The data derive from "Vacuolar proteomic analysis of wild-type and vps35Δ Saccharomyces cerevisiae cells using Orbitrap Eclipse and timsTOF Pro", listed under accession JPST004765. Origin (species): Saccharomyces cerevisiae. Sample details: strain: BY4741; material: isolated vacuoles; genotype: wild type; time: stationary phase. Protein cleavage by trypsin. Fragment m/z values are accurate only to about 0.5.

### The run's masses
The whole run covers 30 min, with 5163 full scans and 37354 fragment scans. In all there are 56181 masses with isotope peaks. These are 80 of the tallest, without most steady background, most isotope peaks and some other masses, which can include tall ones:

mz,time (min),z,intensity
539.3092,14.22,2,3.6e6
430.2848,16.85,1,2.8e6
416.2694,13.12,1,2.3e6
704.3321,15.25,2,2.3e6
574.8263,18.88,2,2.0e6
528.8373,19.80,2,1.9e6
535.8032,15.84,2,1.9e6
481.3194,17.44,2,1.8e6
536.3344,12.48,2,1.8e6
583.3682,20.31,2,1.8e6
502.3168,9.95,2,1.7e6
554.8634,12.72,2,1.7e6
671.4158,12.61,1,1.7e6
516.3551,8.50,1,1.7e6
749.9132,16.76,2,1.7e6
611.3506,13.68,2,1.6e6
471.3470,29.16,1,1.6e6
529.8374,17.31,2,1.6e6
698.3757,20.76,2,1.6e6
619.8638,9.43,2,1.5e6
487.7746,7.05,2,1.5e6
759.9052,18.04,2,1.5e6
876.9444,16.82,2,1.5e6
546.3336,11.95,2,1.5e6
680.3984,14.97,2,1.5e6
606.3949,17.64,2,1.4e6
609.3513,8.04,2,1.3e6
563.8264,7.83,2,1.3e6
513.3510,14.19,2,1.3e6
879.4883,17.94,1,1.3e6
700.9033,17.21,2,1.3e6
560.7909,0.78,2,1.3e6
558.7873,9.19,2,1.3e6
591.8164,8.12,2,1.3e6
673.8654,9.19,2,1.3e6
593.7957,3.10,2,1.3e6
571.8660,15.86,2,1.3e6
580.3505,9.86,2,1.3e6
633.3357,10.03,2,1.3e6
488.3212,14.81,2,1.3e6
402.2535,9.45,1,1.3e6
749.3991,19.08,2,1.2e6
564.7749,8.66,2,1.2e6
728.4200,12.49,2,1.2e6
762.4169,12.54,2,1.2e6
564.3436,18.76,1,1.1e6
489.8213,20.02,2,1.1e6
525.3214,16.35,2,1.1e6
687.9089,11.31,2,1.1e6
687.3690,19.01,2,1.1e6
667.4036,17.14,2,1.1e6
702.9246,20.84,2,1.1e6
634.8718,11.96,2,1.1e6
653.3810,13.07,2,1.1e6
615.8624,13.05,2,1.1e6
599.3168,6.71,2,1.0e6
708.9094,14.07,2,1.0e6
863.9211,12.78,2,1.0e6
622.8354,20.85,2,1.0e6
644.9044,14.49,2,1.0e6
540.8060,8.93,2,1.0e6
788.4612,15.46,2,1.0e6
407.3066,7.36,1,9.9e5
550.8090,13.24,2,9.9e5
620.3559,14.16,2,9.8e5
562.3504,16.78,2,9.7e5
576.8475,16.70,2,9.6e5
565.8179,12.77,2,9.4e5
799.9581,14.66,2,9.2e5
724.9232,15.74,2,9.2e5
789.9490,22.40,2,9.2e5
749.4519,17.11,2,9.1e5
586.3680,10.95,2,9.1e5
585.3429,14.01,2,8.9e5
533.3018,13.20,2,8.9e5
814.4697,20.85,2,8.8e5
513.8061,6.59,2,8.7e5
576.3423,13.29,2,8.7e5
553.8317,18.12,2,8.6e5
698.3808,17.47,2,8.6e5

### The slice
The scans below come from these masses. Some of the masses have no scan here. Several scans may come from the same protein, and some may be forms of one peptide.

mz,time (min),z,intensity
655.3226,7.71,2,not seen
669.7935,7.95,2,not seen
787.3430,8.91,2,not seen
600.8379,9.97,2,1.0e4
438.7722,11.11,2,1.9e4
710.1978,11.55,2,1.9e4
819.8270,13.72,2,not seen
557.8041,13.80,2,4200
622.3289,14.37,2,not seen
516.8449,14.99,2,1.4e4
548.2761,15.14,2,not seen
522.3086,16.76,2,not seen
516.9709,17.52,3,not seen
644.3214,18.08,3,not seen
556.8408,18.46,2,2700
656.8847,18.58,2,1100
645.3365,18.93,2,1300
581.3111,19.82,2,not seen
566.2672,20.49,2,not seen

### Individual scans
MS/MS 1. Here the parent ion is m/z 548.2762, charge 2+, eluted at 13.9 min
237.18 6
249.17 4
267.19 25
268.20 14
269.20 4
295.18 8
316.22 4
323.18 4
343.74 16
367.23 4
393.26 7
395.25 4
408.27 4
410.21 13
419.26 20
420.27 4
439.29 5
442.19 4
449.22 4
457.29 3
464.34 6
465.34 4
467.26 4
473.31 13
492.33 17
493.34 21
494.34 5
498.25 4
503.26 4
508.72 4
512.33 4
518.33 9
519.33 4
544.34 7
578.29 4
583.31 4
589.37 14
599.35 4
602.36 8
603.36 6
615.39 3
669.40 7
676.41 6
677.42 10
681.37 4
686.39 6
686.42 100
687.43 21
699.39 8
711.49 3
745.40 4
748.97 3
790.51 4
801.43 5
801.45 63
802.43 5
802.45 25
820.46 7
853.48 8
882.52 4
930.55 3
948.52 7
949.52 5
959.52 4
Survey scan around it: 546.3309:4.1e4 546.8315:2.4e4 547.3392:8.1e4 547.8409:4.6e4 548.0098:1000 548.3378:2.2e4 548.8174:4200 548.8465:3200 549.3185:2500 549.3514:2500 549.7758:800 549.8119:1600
Ion assignments:
y4	419.26
y5 +V	518.33
y6 +A	589.37
y7 +P	686.42
y7 2+	343.74
y8 +D	801.45
y9 +F	948.52
b2 +FF	295.18
b3 +D	410.21
b5 +PA	578.29
b6 +V	677.42
b9 +NGT	949.52
y7-NH3	669.40
y9-H2O	930.55
a2	267.19
a8	820.46
y4 isotope	420.27
y5 isotope	519.33
y7 isotope	687.43
y8 isotope	802.43
Top candidate: FFDPAVNGTK (99%)

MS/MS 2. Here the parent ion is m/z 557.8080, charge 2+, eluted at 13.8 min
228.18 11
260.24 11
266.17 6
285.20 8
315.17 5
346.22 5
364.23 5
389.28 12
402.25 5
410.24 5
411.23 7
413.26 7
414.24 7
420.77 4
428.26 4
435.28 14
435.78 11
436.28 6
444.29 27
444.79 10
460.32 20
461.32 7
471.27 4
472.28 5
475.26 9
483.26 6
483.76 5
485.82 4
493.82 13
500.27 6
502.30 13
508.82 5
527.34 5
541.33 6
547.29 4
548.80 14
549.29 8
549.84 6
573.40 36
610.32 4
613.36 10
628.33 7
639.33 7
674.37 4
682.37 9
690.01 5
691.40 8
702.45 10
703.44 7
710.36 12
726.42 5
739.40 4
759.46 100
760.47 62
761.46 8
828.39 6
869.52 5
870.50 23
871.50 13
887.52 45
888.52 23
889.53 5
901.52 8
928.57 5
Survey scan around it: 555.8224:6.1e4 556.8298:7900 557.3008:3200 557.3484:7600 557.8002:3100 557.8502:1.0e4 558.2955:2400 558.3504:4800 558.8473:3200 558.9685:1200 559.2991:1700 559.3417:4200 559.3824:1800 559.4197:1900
Ion assignments:
y2 +IK	260.24
y3 +E	389.28
y4 +A	460.32
y5 +L	573.40
y6 +E	702.45
y7 +G	759.46
y8 +Q	887.52
y8 2+	444.29
y9 2+ +V	493.82
b3 +AGV	228.18
b5 +QG	413.26
b8 +ELA	726.42
y8-H2O	869.52
y8-NH3	870.50
y8-H2O 2+	435.28
precursor-H2O 2+	548.80
y4 isotope	461.32
y7 isotope	760.47
y8-NH3 isotope	871.50
y8 isotope	888.52
Top candidate: AGVQGELAEIK (99%)

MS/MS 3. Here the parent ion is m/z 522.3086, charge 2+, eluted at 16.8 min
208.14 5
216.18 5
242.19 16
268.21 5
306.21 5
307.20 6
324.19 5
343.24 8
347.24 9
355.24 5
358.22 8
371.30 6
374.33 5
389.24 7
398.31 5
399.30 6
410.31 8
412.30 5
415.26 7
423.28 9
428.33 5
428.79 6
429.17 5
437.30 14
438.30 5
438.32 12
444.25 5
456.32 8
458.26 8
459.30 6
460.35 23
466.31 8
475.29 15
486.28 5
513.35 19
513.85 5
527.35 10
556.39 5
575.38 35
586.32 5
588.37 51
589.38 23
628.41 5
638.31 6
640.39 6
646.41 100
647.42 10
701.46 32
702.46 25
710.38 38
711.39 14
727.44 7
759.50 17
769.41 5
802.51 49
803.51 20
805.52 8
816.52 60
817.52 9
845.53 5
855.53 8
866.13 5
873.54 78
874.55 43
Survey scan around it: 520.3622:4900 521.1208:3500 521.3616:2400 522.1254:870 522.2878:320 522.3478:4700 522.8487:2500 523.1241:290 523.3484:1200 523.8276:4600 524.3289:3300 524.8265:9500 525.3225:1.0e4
Ion assignments:
y3 +AEK	347.24
y4 +Q	475.29
y5 +L	588.37
y6 +L	701.46
y7 +T	802.51
y8 +A	873.54
y8 2+	437.30
b3 +GIA	242.19
b4 +T	343.24
b5 +L	456.32
y4-NH3	458.26
y8-H2O	855.53
precursor-H2O 2+	513.35
y5 isotope	589.38
y7 isotope	803.51
y8 isotope	874.55
Top candidate: GIATLLQAEK (99%)

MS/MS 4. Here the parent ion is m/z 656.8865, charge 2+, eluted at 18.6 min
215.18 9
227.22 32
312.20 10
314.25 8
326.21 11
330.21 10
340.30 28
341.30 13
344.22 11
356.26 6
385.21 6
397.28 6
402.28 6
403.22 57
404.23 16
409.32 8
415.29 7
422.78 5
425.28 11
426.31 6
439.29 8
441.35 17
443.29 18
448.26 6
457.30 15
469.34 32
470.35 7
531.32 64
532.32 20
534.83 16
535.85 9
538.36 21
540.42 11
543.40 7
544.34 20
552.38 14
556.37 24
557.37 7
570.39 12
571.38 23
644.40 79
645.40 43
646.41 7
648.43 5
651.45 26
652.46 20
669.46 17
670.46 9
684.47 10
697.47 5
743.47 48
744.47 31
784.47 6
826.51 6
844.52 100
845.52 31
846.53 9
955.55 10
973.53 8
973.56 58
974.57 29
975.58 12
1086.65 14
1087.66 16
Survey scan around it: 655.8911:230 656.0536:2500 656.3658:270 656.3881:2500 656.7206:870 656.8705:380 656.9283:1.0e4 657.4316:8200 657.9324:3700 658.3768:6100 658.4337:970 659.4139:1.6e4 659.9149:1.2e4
Ion assignments:
y4	403.22
y5 +K	531.32
y6 +I	644.40
y7 +V	743.47
y8 +T	844.52
y8 2+	422.78
y9 +E	973.56
y10 +I	1086.65
b2 +IL	227.22
b3 +I	340.30
b4 +E	469.34
b5 +T	570.39
b6 +V	669.46
y4-H2O	385.21
y8-H2O	826.51
y9-H2O	955.55
b5-H2O	552.38
b6-H2O	651.45
a4	441.35
y4 isotope	404.23
b4 isotope	470.35
y5 isotope	532.32
y6 isotope	645.40
b6 isotope	670.46
y8 isotope	845.52
y9 isotope	974.57
Top candidate: ILIETVIKPSAE (99%)

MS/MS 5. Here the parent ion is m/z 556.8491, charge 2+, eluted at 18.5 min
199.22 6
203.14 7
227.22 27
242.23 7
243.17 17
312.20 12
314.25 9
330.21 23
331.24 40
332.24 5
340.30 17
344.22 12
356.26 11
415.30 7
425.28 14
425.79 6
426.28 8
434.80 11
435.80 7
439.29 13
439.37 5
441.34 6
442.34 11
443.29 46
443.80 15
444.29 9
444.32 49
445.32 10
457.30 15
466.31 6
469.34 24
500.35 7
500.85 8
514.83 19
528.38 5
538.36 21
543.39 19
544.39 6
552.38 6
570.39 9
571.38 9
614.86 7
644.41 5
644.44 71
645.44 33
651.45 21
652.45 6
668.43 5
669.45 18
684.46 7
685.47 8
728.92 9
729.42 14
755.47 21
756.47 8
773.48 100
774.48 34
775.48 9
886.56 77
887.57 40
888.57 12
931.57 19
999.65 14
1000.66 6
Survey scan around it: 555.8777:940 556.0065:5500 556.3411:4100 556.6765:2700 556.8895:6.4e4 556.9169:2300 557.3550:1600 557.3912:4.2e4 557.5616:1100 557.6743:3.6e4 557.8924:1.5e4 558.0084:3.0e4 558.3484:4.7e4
Compared with scan 4, this peptide measures about 200.07 Da lighter. Shared peaks include scan 4's b2, b3, b4, b5 and b6. Moved by the same mass: scan 4's y4 to 203.14 (y2 here), y5 to 331.24 (y3 here), y6 to 444.32 (y4 here), y7 to 543.39 (y5 here), y8 to 644.44 (y6 here).
Ion assignments:
y2 +PS	203.14
y3 +K	331.24
y4 +I	444.32
y5 +V	543.39
y6 +T	644.44
y7 +E	773.48
y8 +I	886.56
y8 2+	443.80
y9 +L	999.65
y9 2+	500.35
b2 +IL	227.22
b3 +I	340.30
b4 +E	469.34
b5 +T	570.39
b6 +V	669.45
y3-NH3	314.25
y7-H2O	755.47
b5-H2O	552.38
b6-H2O	651.45
a2	199.22
a4	441.34
y4 isotope	445.32
y5 isotope	544.39
y6 isotope	645.44
y7 isotope	774.48
y8 isotope	887.57
y9 isotope	1000.66
Top candidate: ILIETVIKPS (99%)

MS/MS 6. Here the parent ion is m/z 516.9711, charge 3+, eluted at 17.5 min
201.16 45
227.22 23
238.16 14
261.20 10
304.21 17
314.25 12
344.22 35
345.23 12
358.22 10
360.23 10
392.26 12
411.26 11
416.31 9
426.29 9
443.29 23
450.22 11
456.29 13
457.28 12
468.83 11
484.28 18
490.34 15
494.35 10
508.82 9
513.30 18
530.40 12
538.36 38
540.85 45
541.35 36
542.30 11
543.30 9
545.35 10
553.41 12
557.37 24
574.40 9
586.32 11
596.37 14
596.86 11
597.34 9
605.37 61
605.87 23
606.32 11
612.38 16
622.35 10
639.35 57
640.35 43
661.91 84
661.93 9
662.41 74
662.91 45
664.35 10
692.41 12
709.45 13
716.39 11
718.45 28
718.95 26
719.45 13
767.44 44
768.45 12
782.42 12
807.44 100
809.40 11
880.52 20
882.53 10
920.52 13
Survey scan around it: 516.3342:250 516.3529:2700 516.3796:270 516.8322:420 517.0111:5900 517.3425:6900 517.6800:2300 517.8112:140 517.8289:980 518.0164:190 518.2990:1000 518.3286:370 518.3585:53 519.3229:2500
Against scan 4, this peptide measures about 236.13 Da heavier. The peaks in common include scan 4's b2. Moved by the same mass, divided by the ion's charge: scan 4's y4 to 639.35 (y6 here), y5 to 767.44 (y7 here), y6 to 880.52 (y8 here), y8 2+ to 540.85 (y10 2+ here).
Ion assignments:
y6	639.35
y7 +K	767.44
y8 +I	880.52
y9 2+ +V	490.34
y10 2+ +T	540.85
y11 2+ +E	605.37
y12 2+ +I	661.91
y13 2+ +L	718.45
b2 +IL	227.22
b7	782.42
y7 isotope	768.45
Top candidate: ILIETVIKPSAEVH (99%)

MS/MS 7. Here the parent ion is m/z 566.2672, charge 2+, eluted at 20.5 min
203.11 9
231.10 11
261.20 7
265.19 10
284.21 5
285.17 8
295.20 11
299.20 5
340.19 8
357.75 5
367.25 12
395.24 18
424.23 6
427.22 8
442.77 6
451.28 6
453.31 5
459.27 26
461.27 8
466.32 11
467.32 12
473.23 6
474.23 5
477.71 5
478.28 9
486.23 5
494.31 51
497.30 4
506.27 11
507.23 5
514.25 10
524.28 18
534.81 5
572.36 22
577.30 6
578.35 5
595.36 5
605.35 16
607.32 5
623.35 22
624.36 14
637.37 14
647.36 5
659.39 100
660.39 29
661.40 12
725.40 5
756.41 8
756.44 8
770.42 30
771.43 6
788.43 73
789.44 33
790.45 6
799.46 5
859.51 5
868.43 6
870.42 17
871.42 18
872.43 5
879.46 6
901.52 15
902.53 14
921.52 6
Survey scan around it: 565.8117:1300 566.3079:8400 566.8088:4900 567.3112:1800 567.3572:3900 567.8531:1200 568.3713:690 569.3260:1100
Ion assignments:
y2 +VF	265.19
y4 +GH	459.27
y5 +L	572.36
y6 +S	659.39
y7 +E	788.43
y8 +L	901.52
y8 2+	451.28
b2 +DD	231.10
b4 +LE	473.23
y7-H2O	770.42
a2	203.11
y6 isotope	660.39
y7-H2O isotope	771.43
y7 isotope	789.44
Top candidate: DDLESLGHVF (99%)

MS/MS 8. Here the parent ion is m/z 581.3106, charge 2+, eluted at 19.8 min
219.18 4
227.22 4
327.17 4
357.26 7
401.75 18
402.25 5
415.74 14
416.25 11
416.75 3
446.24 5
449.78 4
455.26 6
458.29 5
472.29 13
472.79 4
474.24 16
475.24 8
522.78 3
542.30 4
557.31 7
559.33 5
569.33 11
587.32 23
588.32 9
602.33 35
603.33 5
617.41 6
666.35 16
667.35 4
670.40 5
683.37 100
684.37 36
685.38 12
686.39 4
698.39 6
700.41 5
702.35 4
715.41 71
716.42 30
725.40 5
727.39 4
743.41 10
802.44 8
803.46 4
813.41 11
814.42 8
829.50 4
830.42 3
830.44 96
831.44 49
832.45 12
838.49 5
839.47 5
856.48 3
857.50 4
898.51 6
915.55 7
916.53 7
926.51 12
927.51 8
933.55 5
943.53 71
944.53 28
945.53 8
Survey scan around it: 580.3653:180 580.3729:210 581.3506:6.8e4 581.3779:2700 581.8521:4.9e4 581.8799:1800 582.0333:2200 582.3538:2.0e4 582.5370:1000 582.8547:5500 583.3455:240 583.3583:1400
Ion assignments:
y2 +IS	219.18
y8	933.55
b3 +DIK	357.26
b5 +PD	569.33
b6 +N	683.37
b7 +F	830.44
b7 2+	415.74
b8 +L	943.53
b8 2+	472.29
b6-NH3	666.35
b7-NH3	813.41
b8-NH3	926.51
a7	802.44
b6-NH3 isotope	667.35
b6 isotope	684.37
b7 isotope	831.44
b8-NH3 isotope	927.51
b8 isotope	944.53
Top candidate: DIKPDNFLIS (99%)

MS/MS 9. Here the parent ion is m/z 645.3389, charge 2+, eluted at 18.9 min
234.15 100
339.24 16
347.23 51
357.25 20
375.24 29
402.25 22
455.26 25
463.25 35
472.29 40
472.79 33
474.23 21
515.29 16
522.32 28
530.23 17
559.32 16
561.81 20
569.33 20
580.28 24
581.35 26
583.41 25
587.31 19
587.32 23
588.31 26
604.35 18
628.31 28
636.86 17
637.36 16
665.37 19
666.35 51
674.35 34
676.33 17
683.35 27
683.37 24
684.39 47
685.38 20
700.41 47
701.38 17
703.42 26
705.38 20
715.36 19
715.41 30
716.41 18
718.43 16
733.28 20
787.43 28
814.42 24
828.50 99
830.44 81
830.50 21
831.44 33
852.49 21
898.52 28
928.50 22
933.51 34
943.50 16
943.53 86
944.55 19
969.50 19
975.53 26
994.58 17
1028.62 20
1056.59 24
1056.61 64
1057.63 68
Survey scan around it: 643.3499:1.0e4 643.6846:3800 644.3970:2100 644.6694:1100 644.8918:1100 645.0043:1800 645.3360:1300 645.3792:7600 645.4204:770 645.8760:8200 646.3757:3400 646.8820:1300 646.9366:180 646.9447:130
Compared with scan 8, the neutral mass is about 128.06 Da heavier. Shared peaks include scan 8's b3, b5, b6, b7, b8 and b8 2+. Moved by the same mass: scan 8's y2 to 347.23 (y3 here).
Ion assignments:
y2 +SQ	234.15
y3 +I	347.23
y8	933.51
b3 +DIK	357.25
b5 +PD	569.33
b6 +N	683.35
b7 +F	830.44
b8 +L	943.53
b8 2+	472.29
b9 +I	1056.61
y6-H2O	703.42
b3-H2O	339.24
b6-H2O	665.37
b6-NH3	666.35
a9	1028.62
b8 isotope	944.55
Top candidate: DIKPDNFLISQ (99%)

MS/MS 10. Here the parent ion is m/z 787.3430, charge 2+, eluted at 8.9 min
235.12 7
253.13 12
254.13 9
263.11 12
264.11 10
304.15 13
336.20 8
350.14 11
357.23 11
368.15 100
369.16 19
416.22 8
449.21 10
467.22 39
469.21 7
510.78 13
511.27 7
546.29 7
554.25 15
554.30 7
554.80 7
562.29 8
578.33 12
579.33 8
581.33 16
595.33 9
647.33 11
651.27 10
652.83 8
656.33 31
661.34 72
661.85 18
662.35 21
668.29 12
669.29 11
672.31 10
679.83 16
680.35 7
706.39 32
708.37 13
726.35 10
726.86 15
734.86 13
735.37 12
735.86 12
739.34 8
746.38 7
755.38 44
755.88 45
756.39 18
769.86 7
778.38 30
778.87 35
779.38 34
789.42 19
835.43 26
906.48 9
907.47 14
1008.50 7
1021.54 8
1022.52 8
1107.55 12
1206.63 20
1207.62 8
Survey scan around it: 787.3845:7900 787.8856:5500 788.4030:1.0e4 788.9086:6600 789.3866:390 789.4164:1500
Ion assignments:
y2 +M(ox)S	253.13
y3 +D	368.15
y4 +V	467.22
y5 +S	554.25
y6 +N	668.29
y7 +A	739.34
b3 +TPH	336.20
b5 +EI	578.33
b6 +Q	706.39
b7 +E	835.43
b8 +A	906.48
b9 2+ +N	510.78
b10 +S	1107.55
b11 +V	1206.63
b12 2+ +D	661.34
b13 2+ +M(ox)	734.86
y2-H2O	235.12
y3-H2O	350.14
y4-H2O	449.21
y6-NH3	651.27
precursor-H2O 2+	778.38
y3 isotope	369.16
b11 isotope	1207.62
Top candidate: TPHEIQEANSVDM(ox)S (99%)

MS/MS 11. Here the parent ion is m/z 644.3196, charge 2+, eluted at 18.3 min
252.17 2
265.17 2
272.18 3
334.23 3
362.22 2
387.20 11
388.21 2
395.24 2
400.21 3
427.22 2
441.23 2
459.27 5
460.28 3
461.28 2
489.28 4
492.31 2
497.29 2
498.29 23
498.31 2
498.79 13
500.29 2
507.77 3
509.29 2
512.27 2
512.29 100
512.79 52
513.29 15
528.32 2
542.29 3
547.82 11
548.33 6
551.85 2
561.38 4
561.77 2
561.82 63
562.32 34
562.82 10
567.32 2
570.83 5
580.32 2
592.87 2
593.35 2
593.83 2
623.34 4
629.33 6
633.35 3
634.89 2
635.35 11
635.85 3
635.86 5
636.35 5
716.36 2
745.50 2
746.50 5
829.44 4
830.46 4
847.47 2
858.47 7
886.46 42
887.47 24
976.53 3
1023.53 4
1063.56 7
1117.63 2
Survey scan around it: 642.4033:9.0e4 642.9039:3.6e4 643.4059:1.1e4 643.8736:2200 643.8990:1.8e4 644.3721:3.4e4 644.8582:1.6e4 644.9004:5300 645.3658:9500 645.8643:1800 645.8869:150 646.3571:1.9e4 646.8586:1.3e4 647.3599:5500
Relative to scan 7, the neutral mass is about 156.10 Da heavier. Recurring here: that scan's y2 and y4. Shifted by that mass: that scan's b2 to 387.20 (b3 here), b4 to 629.33 (b5 here).
Ion assignments:
y2 +VF	265.17
y4 +GH	459.27
b2 +RD	272.18
b3 +D	387.20
b4 +L	500.29
b5 +E	629.33
b6 +S	716.36
b7 +L	829.44
b8 +G	886.46
b9 +H	1023.53
b9 2+	512.29
b10 2+ +V	561.82
y4-H2O	441.23
a8	858.47
precursor-H2O 2+	635.35
b3 isotope	388.21
b8 isotope	887.47
Top candidate: RDDLESLGHVF (90%)

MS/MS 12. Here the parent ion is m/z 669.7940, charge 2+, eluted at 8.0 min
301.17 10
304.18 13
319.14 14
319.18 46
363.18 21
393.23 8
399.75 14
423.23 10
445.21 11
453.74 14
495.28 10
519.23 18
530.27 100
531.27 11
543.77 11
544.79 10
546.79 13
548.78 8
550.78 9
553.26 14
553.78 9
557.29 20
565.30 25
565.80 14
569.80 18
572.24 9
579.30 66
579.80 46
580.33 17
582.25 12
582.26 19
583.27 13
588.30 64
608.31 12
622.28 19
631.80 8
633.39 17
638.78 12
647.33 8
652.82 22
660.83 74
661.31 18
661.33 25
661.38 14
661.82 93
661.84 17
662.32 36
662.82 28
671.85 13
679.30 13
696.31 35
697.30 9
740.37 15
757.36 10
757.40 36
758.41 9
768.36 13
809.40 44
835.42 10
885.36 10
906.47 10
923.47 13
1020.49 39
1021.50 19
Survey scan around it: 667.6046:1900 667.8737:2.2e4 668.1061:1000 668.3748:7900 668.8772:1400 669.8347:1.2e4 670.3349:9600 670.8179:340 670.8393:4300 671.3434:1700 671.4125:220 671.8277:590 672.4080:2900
Ion assignments:
y2 +HY	319.18
y4 +PN	530.27
y6 +NL	757.40
b4	445.21
b5 +H	582.26
b6 +N	696.31
b7 +L	809.40
b8 +P	906.47
b9 +N	1020.49
b10 2+ +H	579.30
y2-H2O	301.17
y6-NH3	740.37
b6-NH3	679.30
precursor-H2O 2+	660.83
y4 isotope	531.27
b6 isotope	697.30
y6 isotope	758.41
b9 isotope	1021.50
Top candidate: SNNEHNLPNHY (99%)

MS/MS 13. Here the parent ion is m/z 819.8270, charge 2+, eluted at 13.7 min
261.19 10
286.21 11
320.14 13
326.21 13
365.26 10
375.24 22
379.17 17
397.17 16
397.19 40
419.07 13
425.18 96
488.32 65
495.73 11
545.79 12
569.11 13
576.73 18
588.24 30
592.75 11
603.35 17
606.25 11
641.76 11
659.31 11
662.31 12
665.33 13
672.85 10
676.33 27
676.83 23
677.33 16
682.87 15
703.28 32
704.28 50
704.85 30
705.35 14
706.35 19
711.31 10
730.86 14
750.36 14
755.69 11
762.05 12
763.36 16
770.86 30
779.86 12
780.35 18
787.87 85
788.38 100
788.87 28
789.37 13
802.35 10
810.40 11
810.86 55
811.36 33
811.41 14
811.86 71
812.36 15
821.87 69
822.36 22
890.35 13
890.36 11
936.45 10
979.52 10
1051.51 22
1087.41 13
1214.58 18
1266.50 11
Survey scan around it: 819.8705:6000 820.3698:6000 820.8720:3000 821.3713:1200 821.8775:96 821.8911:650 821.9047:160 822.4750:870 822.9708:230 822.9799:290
Ion assignments:
y3 +GGK	261.19
y4 +N	375.24
y5 +L	488.32
y6 +D	603.35
y7 +M(ox)	750.36
y8 +W	936.45
y9 +D	1051.51
y10 +Y	1214.58
y11 2+ +H	676.33
y12 2+ +G	704.85
b4	425.18
b5 +Y	588.24
b6 +D	703.28
a4	397.19
precursor-H2O 2+	810.86
Top candidate: DDGHYDWM(ox)DLNGGK (99%)

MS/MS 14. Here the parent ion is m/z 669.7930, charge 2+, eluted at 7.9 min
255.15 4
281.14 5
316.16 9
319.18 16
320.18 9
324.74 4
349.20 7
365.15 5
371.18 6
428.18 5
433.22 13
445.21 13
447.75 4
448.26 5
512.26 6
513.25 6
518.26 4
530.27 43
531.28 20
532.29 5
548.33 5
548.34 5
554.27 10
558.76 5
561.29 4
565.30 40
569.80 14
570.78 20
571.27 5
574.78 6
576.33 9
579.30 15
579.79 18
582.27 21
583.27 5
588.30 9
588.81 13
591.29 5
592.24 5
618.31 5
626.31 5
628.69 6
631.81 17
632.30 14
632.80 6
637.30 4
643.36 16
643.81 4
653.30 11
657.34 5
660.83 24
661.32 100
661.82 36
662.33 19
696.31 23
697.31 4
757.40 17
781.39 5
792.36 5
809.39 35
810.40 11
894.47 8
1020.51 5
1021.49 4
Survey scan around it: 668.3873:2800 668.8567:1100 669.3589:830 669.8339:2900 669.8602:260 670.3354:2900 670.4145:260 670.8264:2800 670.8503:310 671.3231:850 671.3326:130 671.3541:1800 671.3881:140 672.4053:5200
The same precursor as scan 12 and at about the same time. Shared peaks include scan 12's b5, b6, b7, b9, b10 2+, y2, y4 and y6.
Ion assignments:
y2 +HY	319.18
y3 +N	433.22
y4 +P	530.27
y5 +L	643.36
y6 +N	757.40
y7 +H	894.47
y7 2+	447.75
b3 +SNN	316.16
b4 +E	445.21
b5 +H	582.27
b6 +N	696.31
b7 +L	809.39
b9 +PN	1020.51
b10 2+ +H	579.30
y4-NH3	513.25
b4-NH3	428.18
b5-NH3	565.30
b7-NH3	792.36
a5	554.27
a7	781.39
precursor-H2O 2+	660.83
y4 isotope	531.28
b5 isotope	583.27
b6 isotope	697.31
b7 isotope	810.40
Top candidate: SNNEHNLPNHY (99%)

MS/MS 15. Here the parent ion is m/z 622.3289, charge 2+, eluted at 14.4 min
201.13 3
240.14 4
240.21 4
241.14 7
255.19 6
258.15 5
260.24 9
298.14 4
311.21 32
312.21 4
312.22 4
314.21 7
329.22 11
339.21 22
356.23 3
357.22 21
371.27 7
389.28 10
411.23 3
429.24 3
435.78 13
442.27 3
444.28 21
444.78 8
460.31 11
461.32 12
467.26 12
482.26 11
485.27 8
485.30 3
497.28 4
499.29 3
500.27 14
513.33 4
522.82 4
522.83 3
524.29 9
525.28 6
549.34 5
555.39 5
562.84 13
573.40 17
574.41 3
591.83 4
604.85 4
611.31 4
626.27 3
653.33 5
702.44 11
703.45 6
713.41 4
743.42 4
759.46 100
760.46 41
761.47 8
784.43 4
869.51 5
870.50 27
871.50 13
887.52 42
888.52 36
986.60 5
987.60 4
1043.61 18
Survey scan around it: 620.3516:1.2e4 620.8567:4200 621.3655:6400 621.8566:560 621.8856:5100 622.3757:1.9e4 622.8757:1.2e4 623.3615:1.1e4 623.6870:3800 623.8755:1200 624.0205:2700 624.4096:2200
Relative to scan 2, the neutral mass is about 129.04 Da heavier. The peaks in common include scan 2's y2, y3, y4, y5, y6, y7, y8 and y8 2+. Moved by the same mass: that scan's b3 to 357.22 (b4 here).
Ion assignments:
y2 +IK	260.24
y3 +E	389.28
y4 +A	460.31
y5 +L	573.40
y6 +E	702.44
y7 +G	759.46
y8 +Q	887.52
y8 2+	444.28
y9 +V	986.60
y10 +G	1043.61
b2 +EA	201.13
b3 +G	258.15
b4 +V	357.22
b5 +Q	485.27
b8 +GEL	784.43
y4-H2O	442.27
y5-H2O	555.39
y8-H2O	869.51
y8-NH3	870.50
b3-H2O	240.14
b4-H2O	339.21
b5-H2O	467.26
b6-H2O	524.29
b7-H2O	653.33
a4	329.22
y5 isotope	574.41
y6 isotope	703.45
y7 isotope	760.46
y8-NH3 isotope	871.50
Top candidate: EAGVQGELAEIK (99%)

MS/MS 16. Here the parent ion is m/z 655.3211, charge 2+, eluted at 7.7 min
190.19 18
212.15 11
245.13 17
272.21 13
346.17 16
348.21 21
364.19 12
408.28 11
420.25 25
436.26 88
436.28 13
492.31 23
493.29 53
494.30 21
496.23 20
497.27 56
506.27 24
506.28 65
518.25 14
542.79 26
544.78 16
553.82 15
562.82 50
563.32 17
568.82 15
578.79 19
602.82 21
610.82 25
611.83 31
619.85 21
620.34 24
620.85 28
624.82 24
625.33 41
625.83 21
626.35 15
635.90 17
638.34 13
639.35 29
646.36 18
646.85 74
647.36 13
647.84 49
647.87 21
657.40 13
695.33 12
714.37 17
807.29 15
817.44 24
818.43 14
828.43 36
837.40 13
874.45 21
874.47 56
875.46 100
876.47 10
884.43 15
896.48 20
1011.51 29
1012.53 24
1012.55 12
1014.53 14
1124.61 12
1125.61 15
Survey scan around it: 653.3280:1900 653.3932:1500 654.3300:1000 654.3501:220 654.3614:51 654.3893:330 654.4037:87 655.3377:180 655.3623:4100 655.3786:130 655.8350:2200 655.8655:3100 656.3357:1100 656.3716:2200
Ion assignments:
y2 +PR	272.21
y7	817.44
y8 +G	874.47
y9 +H	1011.51
y9 2+	506.28
y10 +L	1124.61
y10 2+	562.82
y11 2+ +N	619.85
b4	436.26
b5 +G	493.29
b6-H2O	638.34
b6-NH3	639.35
b7-H2O	695.33
a4	408.28
a9	896.48
precursor-H2O 2+	646.36
b5 isotope	494.30
y7 isotope	818.43
Top candidate: ANLHGYGNPNPR (99%)

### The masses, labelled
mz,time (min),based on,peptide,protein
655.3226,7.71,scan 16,ANLHGYGNPNPR,YCK3
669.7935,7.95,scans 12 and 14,SNNEHNLPNHY,YCK3
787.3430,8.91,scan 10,TPHEIQEANSVDM(ox)S,RIP1
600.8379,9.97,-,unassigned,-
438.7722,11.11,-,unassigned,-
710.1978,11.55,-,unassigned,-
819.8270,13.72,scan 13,DDGHYDWM(ox)DLNGGK,YCK3
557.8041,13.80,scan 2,AGVQGELAEIK,VMA10
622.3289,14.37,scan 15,EAGVQGELAEIK,VMA10
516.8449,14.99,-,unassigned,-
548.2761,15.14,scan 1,FFDPAVNGTK,CPR3
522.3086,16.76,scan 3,GIATLLQAEK,VMA10
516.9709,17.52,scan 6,ILIETVIKPSAEVH,VMA10
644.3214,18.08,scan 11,RDDLESLGHVF,YCK3
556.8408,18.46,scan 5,ILIETVIKPS,VMA10
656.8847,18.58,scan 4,ILIETVIKPSAE,VMA10
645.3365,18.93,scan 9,DIKPDNFLISQ,YCK3
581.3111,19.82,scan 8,DIKPDNFLIS,YCK3
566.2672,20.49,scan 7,DDLESLGHVF,YCK3

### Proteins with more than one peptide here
- Scans 2, 3, 4, 5, 6 and 15: 6 peptides of V-type proton ATPase subunit G (VMA10, P48836). These scans cover residues 6-15, 73-84 and 97-110 of its 114 residues.
- Scans 7, 8, 9, 11, 12, 13, 14 and 16: 7 peptides of Casein kinase I homolog 3 (YCK3, P39962). These scans cover residues 150-160, 233-243, 326-339, 349-360 and 468-478 of its 524 residues.